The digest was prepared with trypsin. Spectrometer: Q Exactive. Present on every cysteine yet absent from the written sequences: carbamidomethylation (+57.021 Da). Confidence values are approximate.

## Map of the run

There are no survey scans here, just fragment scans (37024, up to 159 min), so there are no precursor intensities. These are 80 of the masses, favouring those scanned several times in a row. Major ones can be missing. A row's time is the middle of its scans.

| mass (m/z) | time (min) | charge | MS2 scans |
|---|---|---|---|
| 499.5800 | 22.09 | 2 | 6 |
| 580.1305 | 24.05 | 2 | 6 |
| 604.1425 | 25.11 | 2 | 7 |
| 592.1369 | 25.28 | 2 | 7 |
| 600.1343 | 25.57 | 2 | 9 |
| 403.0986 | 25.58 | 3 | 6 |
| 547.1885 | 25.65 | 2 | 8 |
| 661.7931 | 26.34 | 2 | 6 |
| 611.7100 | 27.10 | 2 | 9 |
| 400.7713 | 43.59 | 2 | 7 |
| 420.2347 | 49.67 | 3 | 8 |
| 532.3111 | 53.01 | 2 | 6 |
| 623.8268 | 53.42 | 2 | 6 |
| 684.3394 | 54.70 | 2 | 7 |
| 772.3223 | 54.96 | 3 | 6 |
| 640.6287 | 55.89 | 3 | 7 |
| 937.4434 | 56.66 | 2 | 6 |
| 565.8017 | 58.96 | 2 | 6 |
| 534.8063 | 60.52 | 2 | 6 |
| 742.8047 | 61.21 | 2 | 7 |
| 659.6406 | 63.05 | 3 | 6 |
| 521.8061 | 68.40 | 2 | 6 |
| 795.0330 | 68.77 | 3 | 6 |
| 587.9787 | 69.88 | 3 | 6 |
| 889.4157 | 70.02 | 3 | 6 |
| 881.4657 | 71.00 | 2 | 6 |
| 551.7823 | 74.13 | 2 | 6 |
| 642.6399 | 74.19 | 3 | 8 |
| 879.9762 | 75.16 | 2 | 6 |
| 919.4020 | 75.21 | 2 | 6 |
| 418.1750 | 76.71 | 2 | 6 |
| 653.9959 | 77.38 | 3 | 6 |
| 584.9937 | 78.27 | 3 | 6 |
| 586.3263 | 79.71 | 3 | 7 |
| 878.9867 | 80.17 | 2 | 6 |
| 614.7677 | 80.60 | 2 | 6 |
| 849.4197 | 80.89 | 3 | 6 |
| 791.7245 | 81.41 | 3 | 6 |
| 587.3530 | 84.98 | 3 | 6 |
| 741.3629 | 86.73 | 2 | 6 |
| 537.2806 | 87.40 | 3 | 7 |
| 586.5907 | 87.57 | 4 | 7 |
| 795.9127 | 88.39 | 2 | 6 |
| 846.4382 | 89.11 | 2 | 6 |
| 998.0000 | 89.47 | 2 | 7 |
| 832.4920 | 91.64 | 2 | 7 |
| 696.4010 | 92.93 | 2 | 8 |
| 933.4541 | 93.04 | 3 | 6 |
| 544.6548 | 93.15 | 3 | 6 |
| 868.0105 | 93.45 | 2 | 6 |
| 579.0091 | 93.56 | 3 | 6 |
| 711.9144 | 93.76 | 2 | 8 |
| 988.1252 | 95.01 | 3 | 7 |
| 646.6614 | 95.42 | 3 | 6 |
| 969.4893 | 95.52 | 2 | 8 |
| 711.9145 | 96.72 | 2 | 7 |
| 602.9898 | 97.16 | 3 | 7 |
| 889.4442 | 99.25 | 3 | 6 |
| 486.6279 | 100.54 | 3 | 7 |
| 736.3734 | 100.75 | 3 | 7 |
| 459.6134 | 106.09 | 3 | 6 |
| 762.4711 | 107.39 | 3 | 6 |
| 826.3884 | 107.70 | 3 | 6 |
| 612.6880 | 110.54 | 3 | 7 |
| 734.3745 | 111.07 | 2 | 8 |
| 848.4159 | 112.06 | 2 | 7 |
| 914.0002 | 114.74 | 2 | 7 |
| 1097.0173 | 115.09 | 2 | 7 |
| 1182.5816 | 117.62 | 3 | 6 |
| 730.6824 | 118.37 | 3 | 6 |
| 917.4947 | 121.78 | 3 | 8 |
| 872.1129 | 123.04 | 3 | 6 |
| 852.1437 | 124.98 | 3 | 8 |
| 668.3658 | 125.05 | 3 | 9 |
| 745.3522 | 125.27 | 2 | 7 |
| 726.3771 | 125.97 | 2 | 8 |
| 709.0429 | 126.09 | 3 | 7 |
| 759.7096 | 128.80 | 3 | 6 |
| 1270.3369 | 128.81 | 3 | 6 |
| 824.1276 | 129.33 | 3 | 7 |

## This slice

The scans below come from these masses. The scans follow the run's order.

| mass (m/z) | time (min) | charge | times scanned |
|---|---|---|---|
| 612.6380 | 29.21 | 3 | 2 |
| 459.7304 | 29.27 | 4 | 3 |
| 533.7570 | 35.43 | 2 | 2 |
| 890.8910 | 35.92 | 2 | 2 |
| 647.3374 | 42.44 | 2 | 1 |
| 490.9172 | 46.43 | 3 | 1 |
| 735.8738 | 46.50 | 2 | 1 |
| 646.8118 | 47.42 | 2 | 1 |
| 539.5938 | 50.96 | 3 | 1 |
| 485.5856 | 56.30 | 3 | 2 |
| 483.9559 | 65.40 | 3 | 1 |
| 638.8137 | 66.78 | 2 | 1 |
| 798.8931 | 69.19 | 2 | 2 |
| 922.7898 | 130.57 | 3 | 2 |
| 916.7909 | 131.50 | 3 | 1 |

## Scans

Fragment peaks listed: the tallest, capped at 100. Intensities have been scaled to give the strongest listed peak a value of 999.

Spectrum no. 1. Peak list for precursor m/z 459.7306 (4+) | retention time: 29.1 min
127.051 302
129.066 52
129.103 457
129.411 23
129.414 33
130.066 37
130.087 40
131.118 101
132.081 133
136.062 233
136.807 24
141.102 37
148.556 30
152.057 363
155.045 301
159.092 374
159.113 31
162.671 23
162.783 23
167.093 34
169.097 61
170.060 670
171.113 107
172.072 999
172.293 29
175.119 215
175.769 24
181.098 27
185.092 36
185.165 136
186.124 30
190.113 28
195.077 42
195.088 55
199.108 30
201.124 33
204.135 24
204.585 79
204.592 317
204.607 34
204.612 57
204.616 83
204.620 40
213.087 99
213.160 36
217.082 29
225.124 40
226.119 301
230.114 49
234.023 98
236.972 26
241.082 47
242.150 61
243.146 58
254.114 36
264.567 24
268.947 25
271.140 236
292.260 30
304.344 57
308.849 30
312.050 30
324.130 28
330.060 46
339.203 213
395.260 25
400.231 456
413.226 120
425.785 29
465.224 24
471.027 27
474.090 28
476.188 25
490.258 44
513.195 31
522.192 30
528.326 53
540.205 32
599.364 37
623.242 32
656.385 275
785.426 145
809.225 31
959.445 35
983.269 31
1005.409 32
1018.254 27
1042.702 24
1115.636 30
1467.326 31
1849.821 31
Fragment ions: 175.119: y1 +R, 400.231: y3 +PQ, 528.326: y4 +K, 599.364: y5 +A, 656.385: y6 +G, 785.426: y7 +E, 490.258: y9^2 +GH, 172.072: b2 +GN, 271.140: b3 +V, 155.045: b2-NH3, 254.114: b3-NH3, 243.146: a3, 324.130: internal GHE
Putative peptide: GNVIQETDGHEGAKPQR (confidence 0.99)

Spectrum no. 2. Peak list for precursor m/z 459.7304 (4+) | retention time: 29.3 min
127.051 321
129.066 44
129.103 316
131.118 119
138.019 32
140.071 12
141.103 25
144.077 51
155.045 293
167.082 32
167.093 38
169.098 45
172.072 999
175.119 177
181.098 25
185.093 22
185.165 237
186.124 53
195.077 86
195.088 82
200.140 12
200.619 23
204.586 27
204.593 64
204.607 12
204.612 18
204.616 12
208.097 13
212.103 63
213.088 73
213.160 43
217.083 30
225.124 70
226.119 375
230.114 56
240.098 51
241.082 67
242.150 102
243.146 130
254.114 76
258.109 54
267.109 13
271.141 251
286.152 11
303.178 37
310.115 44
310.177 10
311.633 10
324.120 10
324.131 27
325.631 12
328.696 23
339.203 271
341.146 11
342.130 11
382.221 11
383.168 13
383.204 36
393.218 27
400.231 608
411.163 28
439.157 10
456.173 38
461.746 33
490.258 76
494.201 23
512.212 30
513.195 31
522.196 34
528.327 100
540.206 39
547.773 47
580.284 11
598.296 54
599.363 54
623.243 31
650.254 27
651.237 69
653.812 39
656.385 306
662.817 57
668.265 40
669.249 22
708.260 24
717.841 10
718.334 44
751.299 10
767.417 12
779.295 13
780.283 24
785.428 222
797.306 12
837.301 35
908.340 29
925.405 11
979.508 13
Same precursor as scan 1 and at about the same time. The peaks in common include that scan's b3, y1, y3, y4, y5, y6, y7 and y9^2.
Fragment ions: 175.119: y1 +R, 303.178: y2 +Q, 400.231: y3 +P, 200.619: y3^2, 528.327: y4 +K, 599.363: y5 +A, 656.385: y6 +G, 328.696: y6^2, 785.428: y7 +E, 393.218: y7^2, 461.746: y8^2 +H, 979.508: y9 +G, 490.258: y9^2, 547.773: y10^2 +D, 598.296: y11^2 +T, 662.817: y12^2 +E, 172.072: b2 +GN, 271.141: b3 +V, 286.152: y2-NH3, 382.221: y3-H2O, 383.204: y3-NH3, 767.417: y7-H2O, 653.812: y12-H2O^2, 717.841: y13-H2O^2, 718.334: y13-NH3^2, 155.045: b2-NH3, 254.114: b3-NH3, 144.077: a2, 243.146: a3, 129.066: internal GA, 167.093: internal GH-CO, 185.165: internal VI-CO, 195.088: internal GH, 200.140: internal AK, 213.160: internal VI, 217.083: internal TD, 226.119: internal PQ, 230.114: internal QE-CO, 240.098: internal QE-H2O, 242.150: internal IQ, 258.109: internal QE, 267.109: internal HE, 310.115: internal DGH, 324.131: internal GHE, 411.163: internal TDGH, 439.157: internal DGHE
Putative peptide: GNVIQETDGHEGAKPQR (confidence 0.99)

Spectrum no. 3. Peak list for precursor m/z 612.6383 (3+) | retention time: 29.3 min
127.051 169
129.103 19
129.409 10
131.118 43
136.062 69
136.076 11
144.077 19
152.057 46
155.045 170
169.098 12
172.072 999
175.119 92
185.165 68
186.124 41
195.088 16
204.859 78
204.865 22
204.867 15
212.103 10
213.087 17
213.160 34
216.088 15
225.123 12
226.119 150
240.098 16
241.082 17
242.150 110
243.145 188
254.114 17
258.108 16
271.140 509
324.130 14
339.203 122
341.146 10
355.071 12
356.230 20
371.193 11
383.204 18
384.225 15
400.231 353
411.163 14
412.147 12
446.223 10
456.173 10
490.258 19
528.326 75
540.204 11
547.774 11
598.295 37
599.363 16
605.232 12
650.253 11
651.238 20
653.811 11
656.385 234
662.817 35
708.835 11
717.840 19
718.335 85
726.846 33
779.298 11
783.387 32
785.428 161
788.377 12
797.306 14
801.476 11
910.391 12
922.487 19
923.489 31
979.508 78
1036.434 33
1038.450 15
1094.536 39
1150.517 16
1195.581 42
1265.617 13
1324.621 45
Same neutral mass as scan 1, in a different charge state and at about the same time. Shared peaks include that scan's b3, y1, y3, y4, y5, y6, y7 and y9^2.
Fragment ions: 175.119: y1 +R, 400.231: y3 +PQ, 528.326: y4 +K, 599.363: y5 +A, 656.385: y6 +G, 785.428: y7 +E, 922.487: y8 +H, 979.508: y9 +G, 490.258: y9^2, 1094.536: y10 +D, 547.774: y10^2, 1195.581: y11 +T, 598.295: y11^2, 1324.621: y12 +E, 662.817: y12^2, 726.846: y13^2 +Q, 783.387: y14^2 +I, 172.072: b2 +GN, 271.140: b3 +V, 384.225: b4 +I, 383.204: y3-NH3, 653.811: y12-H2O^2, 717.840: y13-H2O^2, 718.335: y13-NH3^2, 155.045: b2-NH3, 254.114: b3-NH3, 144.077: a2, 243.145: a3, 356.230: a4, 185.165: internal VI-CO, 195.088: internal GH, 213.160: internal VI, 226.119: internal PQ, 240.098: internal QE-H2O, 242.150: internal IQ, 258.108: internal QE, 324.130: internal GHE, 371.193: internal IQE, 411.163: internal TDGH
Putative peptide: GNVIQETDGHEGAKPQR (confidence 0.99)

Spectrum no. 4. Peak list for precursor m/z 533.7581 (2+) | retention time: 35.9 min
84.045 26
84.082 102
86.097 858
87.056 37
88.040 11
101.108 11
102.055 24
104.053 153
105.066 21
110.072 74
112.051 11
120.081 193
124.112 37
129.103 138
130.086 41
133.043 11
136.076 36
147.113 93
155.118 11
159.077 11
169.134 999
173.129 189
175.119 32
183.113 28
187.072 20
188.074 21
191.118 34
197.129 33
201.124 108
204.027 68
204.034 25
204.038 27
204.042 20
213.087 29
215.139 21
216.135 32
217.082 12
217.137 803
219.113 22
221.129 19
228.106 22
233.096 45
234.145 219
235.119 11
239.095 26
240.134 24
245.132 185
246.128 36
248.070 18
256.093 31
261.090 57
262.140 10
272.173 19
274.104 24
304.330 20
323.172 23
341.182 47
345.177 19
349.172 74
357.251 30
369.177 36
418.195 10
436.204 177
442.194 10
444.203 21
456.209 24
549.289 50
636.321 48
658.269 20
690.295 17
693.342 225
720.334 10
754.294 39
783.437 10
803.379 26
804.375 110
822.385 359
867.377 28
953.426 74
Fragment ions: 147.113: y1 +K, 234.145: y2 +S, 349.172: y3 +N[Deamidated], 436.204: y4 +S, 549.289: y5 +I, 636.321: y6 +S, 693.342: y7 +G, 822.385: y8 +E, 953.426: y9 +M, 245.132: b2 +LM, 129.103: y1-H2O, 130.086: y1-NH3, 216.135: y2-H2O, 418.195: y4-H2O, 804.375: y8-H2O, 217.137: a2, 159.077: internal EG-CO, 173.129: internal SI-CO, 183.113: internal SI-H2O, 187.072: internal EG, 201.124: internal SI, 233.096: internal ME-CO, 256.093: internal EGS-H2O, 261.090: internal ME, 274.104: internal EGS, 345.177: internal GSIS, 84.045: E-H2O immonium, 84.082: K-NH3 immonium, 86.097: L/I immonium, 101.108: K immonium, 102.055: E immonium, 104.053: M immonium
Putative peptide: LMEGSISN[Deamidated]SK (confidence 0.99)

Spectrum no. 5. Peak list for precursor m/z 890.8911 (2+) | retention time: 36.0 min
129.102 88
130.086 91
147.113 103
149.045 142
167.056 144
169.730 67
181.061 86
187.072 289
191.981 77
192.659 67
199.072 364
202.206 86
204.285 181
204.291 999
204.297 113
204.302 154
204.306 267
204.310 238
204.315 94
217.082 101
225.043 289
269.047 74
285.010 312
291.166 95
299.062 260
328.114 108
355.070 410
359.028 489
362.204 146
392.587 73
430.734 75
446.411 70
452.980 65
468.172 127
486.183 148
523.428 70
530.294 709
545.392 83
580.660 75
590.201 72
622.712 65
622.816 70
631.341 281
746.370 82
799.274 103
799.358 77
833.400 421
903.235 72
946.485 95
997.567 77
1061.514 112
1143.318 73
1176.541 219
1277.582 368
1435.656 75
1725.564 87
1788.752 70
Fragment ions: 147.113: y1 +K, 362.204: y3 +SQ, 530.294: y5 +PA, 631.341: y6 +T, 746.370: y7 +D, 833.400: y8 +S, 946.485: y9 +L, 1061.514: y10 +D, 1176.541: y11 +D, 1277.582: y12 +T, 1435.656: y14 +GT, 217.082: b2 +ES, 129.102: y1-H2O, 130.086: y1-NH3, 199.072: b2-H2O, 328.114: b3-H2O, 486.183: b5-H2O
Putative peptide: ESEGTTDDLSDTPASQK (confidence 0.99)

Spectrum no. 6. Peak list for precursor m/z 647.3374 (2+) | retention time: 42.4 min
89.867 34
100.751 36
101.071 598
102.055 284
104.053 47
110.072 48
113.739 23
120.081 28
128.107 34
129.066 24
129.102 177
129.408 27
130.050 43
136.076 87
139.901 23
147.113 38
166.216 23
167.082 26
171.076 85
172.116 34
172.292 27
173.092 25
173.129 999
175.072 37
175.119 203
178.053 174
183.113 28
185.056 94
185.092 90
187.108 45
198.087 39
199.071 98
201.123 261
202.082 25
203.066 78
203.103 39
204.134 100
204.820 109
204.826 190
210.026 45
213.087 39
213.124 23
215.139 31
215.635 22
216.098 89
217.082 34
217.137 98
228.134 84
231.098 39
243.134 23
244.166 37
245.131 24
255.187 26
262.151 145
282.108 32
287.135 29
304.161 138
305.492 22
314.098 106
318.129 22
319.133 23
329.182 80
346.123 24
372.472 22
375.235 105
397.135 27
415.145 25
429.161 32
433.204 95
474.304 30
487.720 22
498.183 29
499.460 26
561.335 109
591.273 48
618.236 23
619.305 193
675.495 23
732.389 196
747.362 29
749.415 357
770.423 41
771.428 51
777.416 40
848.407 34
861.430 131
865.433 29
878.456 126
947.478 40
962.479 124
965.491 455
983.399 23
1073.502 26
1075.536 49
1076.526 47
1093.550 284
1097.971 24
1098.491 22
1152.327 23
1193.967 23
Fragment ions: 175.119: y1 +R, 262.151: y2 +S, 375.235: y3 +L, 474.304: y4 +V, 561.335: y5 +S, 749.415: y7 +TS, 878.456: y8 +E, 965.491: y9 +S, 1093.550: y10 +Q, 201.123: b2 +TV, 329.182: b3 +Q, 732.389: y7-NH3, 861.430: y8-NH3, 947.478: y9-H2O, 1075.536: y10-H2O, 1076.526: y10-NH3, 183.113: b2-H2O, 173.129: a2, 175.072: internal SS, 187.108: internal SV, 198.087: internal QS-H2O, 199.071: internal SE-H2O, 203.103: internal ET-CO, 213.087: internal ET-H2O, 216.098: internal QS, 217.082: internal SE, 228.134: internal VQ, 231.098: internal ET, 318.129: internal SET, 101.071: Q immonium, 102.055: E immonium
Putative peptide: TVQSETSSVLSR (confidence 0.75); or another sequence or form (confidence 0.25)

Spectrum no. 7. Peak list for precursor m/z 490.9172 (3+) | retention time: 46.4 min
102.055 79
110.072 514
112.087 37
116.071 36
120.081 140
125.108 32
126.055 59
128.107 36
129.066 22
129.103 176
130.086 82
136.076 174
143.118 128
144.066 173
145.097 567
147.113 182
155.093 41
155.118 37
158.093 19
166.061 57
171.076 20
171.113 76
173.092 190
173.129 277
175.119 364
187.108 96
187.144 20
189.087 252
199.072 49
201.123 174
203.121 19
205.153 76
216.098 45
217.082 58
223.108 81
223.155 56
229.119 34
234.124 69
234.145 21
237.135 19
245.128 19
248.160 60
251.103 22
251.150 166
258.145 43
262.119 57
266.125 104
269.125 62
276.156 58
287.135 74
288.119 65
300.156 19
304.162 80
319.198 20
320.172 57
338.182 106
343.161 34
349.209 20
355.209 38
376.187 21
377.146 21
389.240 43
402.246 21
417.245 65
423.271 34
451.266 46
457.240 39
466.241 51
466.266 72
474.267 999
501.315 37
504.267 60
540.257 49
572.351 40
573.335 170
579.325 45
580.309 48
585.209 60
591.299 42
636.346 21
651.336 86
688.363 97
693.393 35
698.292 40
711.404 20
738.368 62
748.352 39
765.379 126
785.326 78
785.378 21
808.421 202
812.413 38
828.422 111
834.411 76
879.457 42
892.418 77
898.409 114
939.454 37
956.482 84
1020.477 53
Fragment ions: 175.119: y1 +R, 304.162: y2 +E, 417.245: y3 +L, 474.267: y4 +G, 573.335: y5 +V, 688.363: y6 +D, 892.418: y8 +GM[Oxidation], 1020.477: y9 +Q, 201.123: b2 +LS, 451.266: b4 +IH, 579.325: b5 +Q, 636.346: b6 +G, 898.409: b8 +M[Oxidation]D, 158.093: y1-NH3, 287.135: y2-NH3, 457.240: y4-NH3, 828.422: y8-CH4SO, 956.482: y9-CH4SO, 834.411: b8-CH4SO, 173.129: a2, 423.271: a4, 300.156: internal GLE, 320.172: internal SIH-H2O, 338.182: internal SIH, 466.241: internal SIHQ, 102.055: E immonium, 110.072: H immonium, 112.087: R-NH3 immonium
Putative peptide: LSIHQGM[Oxidation]DVGLER (confidence 0.98)

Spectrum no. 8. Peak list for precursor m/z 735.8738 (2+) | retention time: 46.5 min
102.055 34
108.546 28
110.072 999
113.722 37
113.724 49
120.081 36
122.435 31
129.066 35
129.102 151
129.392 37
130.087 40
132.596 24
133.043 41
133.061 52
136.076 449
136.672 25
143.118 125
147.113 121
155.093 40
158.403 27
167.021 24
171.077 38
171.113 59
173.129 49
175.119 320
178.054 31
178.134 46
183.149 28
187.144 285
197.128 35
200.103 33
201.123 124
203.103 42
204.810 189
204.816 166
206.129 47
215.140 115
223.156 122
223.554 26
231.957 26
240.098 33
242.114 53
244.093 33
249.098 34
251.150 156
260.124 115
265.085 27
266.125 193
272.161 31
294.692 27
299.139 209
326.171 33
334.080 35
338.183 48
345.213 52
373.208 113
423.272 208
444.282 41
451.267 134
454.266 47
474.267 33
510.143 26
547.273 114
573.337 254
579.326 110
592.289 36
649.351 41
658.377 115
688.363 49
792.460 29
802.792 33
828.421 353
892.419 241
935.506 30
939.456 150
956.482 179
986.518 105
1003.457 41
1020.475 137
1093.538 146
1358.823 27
Same neutral mass as scan 7, at another charge and at about the same time. Recurring here: scan 7's b4, b5, y1, y4, y5, y6, y8 and y9.
Fragment ions: 175.119: y1 +R, 474.267: y4 +GLE, 573.337: y5 +V, 688.363: y6 +D, 892.419: y8 +GM[Oxidation], 1020.475: y9 +Q, 201.123: b2 +LS, 451.267: b4 +IH, 579.326: b5 +Q, 828.421: y8-CH4SO, 956.482: y9-CH4SO, 1003.457: y9-NH3, 1093.538: y10-CH4SO, 173.129: a2, 423.272: a4, 338.183: internal SIH, 102.055: E immonium, 110.072: H immonium
Putative peptide: LSIHQGM[Oxidation]DVGLER (confidence 0.99)

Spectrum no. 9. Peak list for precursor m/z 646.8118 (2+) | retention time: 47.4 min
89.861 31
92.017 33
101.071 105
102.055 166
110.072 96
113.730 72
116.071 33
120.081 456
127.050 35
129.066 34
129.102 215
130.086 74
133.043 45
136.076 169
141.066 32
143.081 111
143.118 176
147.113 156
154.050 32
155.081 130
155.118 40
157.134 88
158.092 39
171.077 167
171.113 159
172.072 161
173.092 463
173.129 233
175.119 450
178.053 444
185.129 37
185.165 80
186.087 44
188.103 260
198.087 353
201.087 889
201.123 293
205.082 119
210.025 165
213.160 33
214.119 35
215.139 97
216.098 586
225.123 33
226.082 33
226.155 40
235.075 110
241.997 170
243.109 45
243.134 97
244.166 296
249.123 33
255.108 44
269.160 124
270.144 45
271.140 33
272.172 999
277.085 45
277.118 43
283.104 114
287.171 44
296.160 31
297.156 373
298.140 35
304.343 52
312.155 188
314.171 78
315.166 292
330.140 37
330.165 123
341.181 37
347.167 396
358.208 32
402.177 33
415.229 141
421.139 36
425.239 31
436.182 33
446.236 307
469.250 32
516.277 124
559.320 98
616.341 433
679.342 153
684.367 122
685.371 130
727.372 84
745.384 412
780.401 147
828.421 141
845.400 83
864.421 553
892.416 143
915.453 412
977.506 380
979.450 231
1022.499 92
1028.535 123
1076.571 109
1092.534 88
Fragment ions: 175.119: y1 +R, 347.167: y3 +GD, 446.236: y4 +V, 559.320: y5 +I, 616.341: y6 +G, 745.384: y7 +E, 892.416: y8 +M[Oxidation], 979.450: y9 +S, 1092.534: y10 +L, 201.087: b2 +AE, 314.171: b3 +L, 158.092: y1-NH3, 330.140: y3-NH3, 727.372: y7-H2O, 828.421: y8-CH4SO, 915.453: y9-CH4SO, 1028.535: y10-CH4SO, 296.160: b3-H2O, 173.092: a2, 312.155: internal ELS-H2O, 330.165: internal ELS, 421.139: internal SM[Oxidation]EG, 102.055: E immonium
Putative peptide: AELSM[Oxidation]EGIVGDR (confidence 0.99)

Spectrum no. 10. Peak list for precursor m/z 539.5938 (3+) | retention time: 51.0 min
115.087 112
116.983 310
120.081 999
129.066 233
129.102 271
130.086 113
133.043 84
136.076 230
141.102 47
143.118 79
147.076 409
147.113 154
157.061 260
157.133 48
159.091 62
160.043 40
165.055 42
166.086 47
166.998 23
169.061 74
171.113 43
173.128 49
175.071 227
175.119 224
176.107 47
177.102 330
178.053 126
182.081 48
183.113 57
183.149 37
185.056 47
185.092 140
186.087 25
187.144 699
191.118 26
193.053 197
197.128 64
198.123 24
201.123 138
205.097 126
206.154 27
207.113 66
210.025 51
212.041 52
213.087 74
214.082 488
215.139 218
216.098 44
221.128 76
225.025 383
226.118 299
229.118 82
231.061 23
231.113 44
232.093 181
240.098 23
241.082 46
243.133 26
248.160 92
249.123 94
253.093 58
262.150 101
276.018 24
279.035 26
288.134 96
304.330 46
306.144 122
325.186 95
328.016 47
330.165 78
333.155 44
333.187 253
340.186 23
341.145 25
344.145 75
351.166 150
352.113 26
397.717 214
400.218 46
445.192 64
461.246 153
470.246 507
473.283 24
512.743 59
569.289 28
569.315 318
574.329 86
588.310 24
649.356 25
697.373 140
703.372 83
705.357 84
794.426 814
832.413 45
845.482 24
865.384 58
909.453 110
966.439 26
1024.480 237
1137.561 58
Fragment ions: 175.119: y1 +R, 262.150: y2 +S, 333.187: y3 +A, 470.246: y4 +H, 569.315: y5 +V, 697.373: y6 +Q, 794.426: y7 +P, 397.717: y7^2, 909.453: y8 +D, 1024.480: y9 +D, 512.743: y9^2, 1137.561: y10 +L, 569.289: y10^2, 175.071: b2 +SS, 232.093: b3 +G, 340.186: y6-H2O^2, 157.061: b2-H2O, 214.082: b3-H2O, 147.076: a2, 177.102: internal GF-CO, 185.092: internal DP-CO, 187.144: internal TL-CO, 197.128: internal TL-H2O, 198.123: internal PQ-CO, 201.123: internal LD-CO, 205.097: internal GF, 213.087: internal DP, 215.139: internal TL, 221.128: internal FT-CO, 226.118: internal PQ, 229.118: internal LD, 231.061: internal DD, 231.113: internal FT-H2O, 249.123: internal FT, 288.134: internal GFT-H2O, 306.144: internal GFT, 325.186: internal PQV, 330.165: internal TLD, 341.145: internal DPQ, 344.145: internal LDD, 445.192: internal TLDD, 120.081: F immonium
Putative peptide: SSGFTLDDPQVHASR (confidence 0.99)

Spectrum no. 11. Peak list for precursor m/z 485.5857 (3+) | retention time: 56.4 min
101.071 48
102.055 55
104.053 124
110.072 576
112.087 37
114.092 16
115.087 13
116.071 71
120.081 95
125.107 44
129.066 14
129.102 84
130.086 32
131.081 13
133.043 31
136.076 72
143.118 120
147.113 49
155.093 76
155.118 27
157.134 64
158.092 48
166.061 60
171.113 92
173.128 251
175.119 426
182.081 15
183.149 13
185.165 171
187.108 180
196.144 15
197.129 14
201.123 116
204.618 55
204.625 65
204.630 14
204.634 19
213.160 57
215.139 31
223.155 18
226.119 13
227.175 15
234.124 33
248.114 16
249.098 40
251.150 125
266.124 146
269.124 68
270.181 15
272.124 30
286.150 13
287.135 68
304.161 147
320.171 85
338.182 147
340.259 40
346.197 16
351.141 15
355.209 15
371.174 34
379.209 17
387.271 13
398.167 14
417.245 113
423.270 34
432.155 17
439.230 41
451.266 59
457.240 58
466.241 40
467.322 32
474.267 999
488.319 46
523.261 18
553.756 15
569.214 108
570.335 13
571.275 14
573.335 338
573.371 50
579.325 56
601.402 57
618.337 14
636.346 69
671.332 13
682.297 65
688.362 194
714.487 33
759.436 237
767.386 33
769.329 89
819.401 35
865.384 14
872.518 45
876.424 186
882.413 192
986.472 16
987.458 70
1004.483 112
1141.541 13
Against scan 7, this peptide measures about 15.99 Da lighter. The peaks in common include that scan's b5, b6, y1, y2, y3, y4, y5 and y6. Shifted by that mass: that scan's b8 to 882.413, y8 to 876.424, y9 to 1004.483.
Fragment ions: 175.119: y1 +R, 304.161: y2 +E, 417.245: y3 +L, 474.267: y4 +G, 573.335: y5 +V, 688.362: y6 +D, 819.401: y7 +M, 876.424: y8 +G, 1004.483: y9 +Q, 1141.541: y10 +H, 571.275: y10^2, 671.332: y12^2 +SI, 201.123: b2 +LS, 451.266: b4 +IH, 579.325: b5 +Q, 636.346: b6 +G, 767.386: b7 +M, 882.413: b8 +D, 158.092: y1-NH3, 286.150: y2-H2O, 287.135: y2-NH3, 457.240: y4-NH3, 986.472: y9-H2O, 987.458: y9-NH3, 618.337: b6-H2O, 865.384: b8-NH3, 173.128: a2, 423.270: a4, 143.118: internal GL-CO, 171.113: internal GL, 223.155: internal IH-CO, 251.150: internal IH, 266.124: internal HQ, 270.181: internal VGL, 272.124: internal DVG, 320.171: internal SIH-H2O, 338.182: internal SIH, 379.209: internal IHQ, 432.155: internal QGMD, 466.241: internal SIHQ, 101.071: Q immonium, 102.055: E immonium, 104.053: M immonium, 110.072: H immonium, 112.087: R-NH3 immonium
Putative peptide: LSIHQGMDVGLER (confidence 0.99)

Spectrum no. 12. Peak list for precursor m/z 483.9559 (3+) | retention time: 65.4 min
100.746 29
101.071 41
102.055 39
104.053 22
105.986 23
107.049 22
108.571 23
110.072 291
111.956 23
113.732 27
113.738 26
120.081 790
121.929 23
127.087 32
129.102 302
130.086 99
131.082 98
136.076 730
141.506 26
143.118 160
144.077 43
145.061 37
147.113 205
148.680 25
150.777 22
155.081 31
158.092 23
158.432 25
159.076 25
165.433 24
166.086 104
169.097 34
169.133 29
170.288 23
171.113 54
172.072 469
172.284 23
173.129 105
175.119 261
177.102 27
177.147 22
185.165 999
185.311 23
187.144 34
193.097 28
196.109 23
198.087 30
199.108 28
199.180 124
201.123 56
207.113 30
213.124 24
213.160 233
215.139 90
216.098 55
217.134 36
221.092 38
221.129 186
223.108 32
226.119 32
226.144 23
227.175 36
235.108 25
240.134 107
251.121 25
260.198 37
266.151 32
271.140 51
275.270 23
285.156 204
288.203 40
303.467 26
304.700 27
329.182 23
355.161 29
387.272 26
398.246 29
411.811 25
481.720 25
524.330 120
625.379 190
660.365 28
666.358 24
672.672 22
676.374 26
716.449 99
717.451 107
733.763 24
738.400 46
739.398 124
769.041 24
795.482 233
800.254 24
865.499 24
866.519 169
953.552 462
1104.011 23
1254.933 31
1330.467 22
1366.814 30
Fragment ions: 175.119: y1 +R, 288.203: y2 +I, 387.272: y3 +V, 524.330: y4 +H, 625.379: y5 +T, 795.482: y7 +GL, 398.246: y7^2, 866.519: y8 +A, 953.552: y9 +S, 213.160: b2 +LV, 158.092: y1-NH3, 185.165: a2, 198.087: internal SAG-H2O, 216.098: internal SAG, 271.140: internal VNG, 285.156: internal NGI, 329.182: internal GISA, 110.072: H immonium
Putative peptide: LVNGISAGLTHVIR (confidence 0.99)

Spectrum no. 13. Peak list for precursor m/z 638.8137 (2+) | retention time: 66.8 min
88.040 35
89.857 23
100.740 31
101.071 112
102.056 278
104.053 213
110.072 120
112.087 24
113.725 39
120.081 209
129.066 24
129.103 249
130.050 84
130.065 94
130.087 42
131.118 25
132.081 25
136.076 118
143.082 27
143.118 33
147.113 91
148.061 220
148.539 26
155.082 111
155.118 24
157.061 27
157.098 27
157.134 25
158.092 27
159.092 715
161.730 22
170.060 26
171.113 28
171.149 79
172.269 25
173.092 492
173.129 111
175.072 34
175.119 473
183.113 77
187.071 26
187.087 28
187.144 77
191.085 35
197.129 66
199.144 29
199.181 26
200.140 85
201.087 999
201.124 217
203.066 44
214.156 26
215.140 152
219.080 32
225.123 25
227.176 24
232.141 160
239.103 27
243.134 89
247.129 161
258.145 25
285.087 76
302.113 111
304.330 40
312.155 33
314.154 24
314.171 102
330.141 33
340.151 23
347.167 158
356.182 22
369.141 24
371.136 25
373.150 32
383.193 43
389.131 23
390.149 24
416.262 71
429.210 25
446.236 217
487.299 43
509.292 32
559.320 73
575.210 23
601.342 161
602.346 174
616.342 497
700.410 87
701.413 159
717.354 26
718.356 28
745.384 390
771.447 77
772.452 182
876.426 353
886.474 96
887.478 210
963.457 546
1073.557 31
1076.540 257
Relative to scan 9, this peptide measures about 16.00 Da lighter. Recurring here: scan 9's b2, b3, y1, y3, y4, y5, y6 and y7. Moved by the same mass: scan 9's y8 to 876.426, y9 to 963.457, y10 to 1076.540.
Fragment ions: 175.119: y1 +R, 347.167: y3 +GD, 446.236: y4 +V, 559.320: y5 +I, 616.342: y6 +G, 745.384: y7 +E, 876.426: y8 +M, 963.457: y9 +S, 1076.540: y10 +L, 201.087: b2 +AE, 314.171: b3 +L, 158.092: y1-NH3, 330.141: y3-NH3, 429.210: y4-NH3, 383.193: b4-H2O, 173.092: a2, 129.103: internal VG-CO, 143.118: internal GI-CO, 157.098: internal VG, 171.113: internal GI, 173.129: internal LS-CO, 183.113: internal LS-H2O, 187.071: internal EG, 191.085: internal SM-CO, 201.124: internal LS, 215.140: internal EL-CO, 219.080: internal SM, 225.123: internal EL-H2O, 243.134: internal EL, 88.040: D immonium, 102.056: E immonium, 104.053: M immonium, 112.087: R-NH3 immonium
Putative peptide: AELSMEGIVGDR (confidence 0.99)

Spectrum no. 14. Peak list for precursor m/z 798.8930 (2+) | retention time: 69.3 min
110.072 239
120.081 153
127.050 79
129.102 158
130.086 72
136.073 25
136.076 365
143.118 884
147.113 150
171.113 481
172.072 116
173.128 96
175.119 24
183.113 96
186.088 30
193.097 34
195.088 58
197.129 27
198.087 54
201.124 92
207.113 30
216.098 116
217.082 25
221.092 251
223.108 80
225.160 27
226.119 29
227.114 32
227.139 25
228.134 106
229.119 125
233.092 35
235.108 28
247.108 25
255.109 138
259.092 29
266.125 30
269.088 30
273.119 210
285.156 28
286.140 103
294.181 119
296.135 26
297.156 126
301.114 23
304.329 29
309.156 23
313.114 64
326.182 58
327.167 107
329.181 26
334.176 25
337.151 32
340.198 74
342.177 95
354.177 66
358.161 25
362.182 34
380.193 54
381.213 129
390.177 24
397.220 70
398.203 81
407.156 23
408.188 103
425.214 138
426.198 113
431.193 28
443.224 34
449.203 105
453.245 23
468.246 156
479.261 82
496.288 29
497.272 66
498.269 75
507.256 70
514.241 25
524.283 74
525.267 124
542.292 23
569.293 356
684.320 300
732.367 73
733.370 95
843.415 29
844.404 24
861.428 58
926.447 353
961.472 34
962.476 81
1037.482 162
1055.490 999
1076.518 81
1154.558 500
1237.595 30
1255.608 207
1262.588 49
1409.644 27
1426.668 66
Fragment ions: 147.113: y1 +K, 294.181: y2 +F, 381.213: y3 +S, 468.246: y4 +S, 569.293: y5 +T, 684.320: y6 +D, 926.447: y8 +EI, 1055.490: y9 +E, 1154.558: y10 +V, 1255.608: y11 +T, 1426.668: y13 +GN, 171.113: b2 +GL, 228.134: b3 +G, 342.177: b4 +N, 443.224: b5 +T, 542.292: b6 +V, 129.102: y1-H2O, 130.086: y1-NH3, 1037.482: y9-H2O, 1237.595: y11-H2O, 1409.644: y13-NH3, 425.214: b5-H2O, 426.198: b5-NH3, 524.283: b6-H2O, 525.267: b6-NH3, 143.118: a2, 172.072: internal GN, 173.128: internal TV-CO, 183.113: internal TV-H2O, 198.087: internal NT-H2O, 201.124: internal TV, 207.113: internal SF-CO, 216.098: internal NT, 217.082: internal DT, 229.119: internal VE, 235.108: internal SF, 255.109: internal GNT-H2O, 259.092: internal EE, 273.119: internal GNT, 285.156: internal LGN, 358.161: internal VEE, 120.081: F immonium
Putative peptide: GLGNTVEEIDTSSFK (confidence 0.99)

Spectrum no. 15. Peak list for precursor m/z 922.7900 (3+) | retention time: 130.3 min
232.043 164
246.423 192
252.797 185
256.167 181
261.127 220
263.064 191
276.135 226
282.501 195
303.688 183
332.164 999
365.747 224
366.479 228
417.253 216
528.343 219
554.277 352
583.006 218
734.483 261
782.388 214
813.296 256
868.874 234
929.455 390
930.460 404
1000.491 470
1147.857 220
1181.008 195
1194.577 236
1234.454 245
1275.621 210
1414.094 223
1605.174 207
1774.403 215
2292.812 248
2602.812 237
Fragment ions: 554.277: y4, 782.388: y6 +LD, 929.455: y7 +F, 1000.491: y8 +A, 1275.621: y10 +FQ, 261.127: b2 +IM[Oxidation], 332.164: b3 +A, 930.460: y7 M+1
Putative peptide: IM[Oxidation]AIVDPNNTGFVTFQAFLDFMTR at M+2 (confidence 0.90)

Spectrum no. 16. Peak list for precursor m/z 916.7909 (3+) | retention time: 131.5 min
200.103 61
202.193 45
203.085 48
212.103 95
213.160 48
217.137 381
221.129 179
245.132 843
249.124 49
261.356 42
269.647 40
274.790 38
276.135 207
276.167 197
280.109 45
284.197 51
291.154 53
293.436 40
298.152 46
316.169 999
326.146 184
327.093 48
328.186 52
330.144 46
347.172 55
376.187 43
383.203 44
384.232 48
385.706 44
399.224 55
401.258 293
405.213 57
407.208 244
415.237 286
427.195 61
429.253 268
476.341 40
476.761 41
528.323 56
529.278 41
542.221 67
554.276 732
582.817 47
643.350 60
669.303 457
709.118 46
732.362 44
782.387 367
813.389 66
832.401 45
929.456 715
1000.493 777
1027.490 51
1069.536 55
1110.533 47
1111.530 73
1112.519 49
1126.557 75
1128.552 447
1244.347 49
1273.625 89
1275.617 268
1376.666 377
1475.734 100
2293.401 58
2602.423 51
Fragment ions: 276.167: y2 +TR, 407.208: y3 +M, 554.276: y4 +F, 669.303: y5 +D, 782.387: y6 +L, 929.456: y7 +F, 1000.493: y8 +A, 1128.552: y9 +Q, 1275.617: y10 +F, 1376.666: y11 +T, 1475.734: y12 +V, 245.132: b2 +IM, 316.169: b3 +A, 429.253: b4 +I, 528.323: b5 +V, 643.350: b6 +D, 1069.536: b10, 1126.557: b11 +G, 1273.625: b12 +F, 1110.533: y9-H2O, 1111.530: y9-NH3, 217.137: a2, 401.258: a4, 200.103: internal QA, 203.085: internal MA, 212.103: internal PN, 213.160: internal IV, 221.129: internal TF-CO, 249.124: internal TF, 276.135: internal FQ, 284.197: internal AIV, 326.146: internal PNN, 328.186: internal IVD, 347.172: internal FQA, 376.187: internal FLD, 399.224: internal AIVD, 405.213: internal TGFV, 415.237: internal MAIV, 427.195: internal PNNT
Putative peptide: IMAIVDPNNTGFVTFQAFLDFMTR (confidence 0.99)

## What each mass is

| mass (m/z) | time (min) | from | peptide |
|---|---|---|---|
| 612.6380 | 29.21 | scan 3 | GNVIQETDGHEGAKPQR |
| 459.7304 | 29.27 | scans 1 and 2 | GNVIQETDGHEGAKPQR |
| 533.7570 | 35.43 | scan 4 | LMEGSISN[Deamidated]SK |
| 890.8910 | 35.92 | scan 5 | ESEGTTDDLSDTPASQK |
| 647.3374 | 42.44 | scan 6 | TVQSETSSVLSR (uncertain) |
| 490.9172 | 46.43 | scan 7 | LSIHQGM[Oxidation]DVGLER |
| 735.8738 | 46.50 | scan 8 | LSIHQGM[Oxidation]DVGLER |
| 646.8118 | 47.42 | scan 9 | AELSM[Oxidation]EGIVGDR |
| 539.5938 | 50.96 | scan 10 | SSGFTLDDPQVHASR |
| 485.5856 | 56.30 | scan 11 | LSIHQGMDVGLER |
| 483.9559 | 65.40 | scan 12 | LVNGISAGLTHVIR |
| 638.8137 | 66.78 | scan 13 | AELSMEGIVGDR |
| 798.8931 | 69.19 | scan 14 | GLGNTVEEIDTSSFK |
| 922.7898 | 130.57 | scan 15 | IM[Oxidation]AIVDPNNTGFVTFQAFLDFMTR at M+2 |
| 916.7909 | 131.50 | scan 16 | IMAIVDPNNTGFVTFQAFLDFMTR |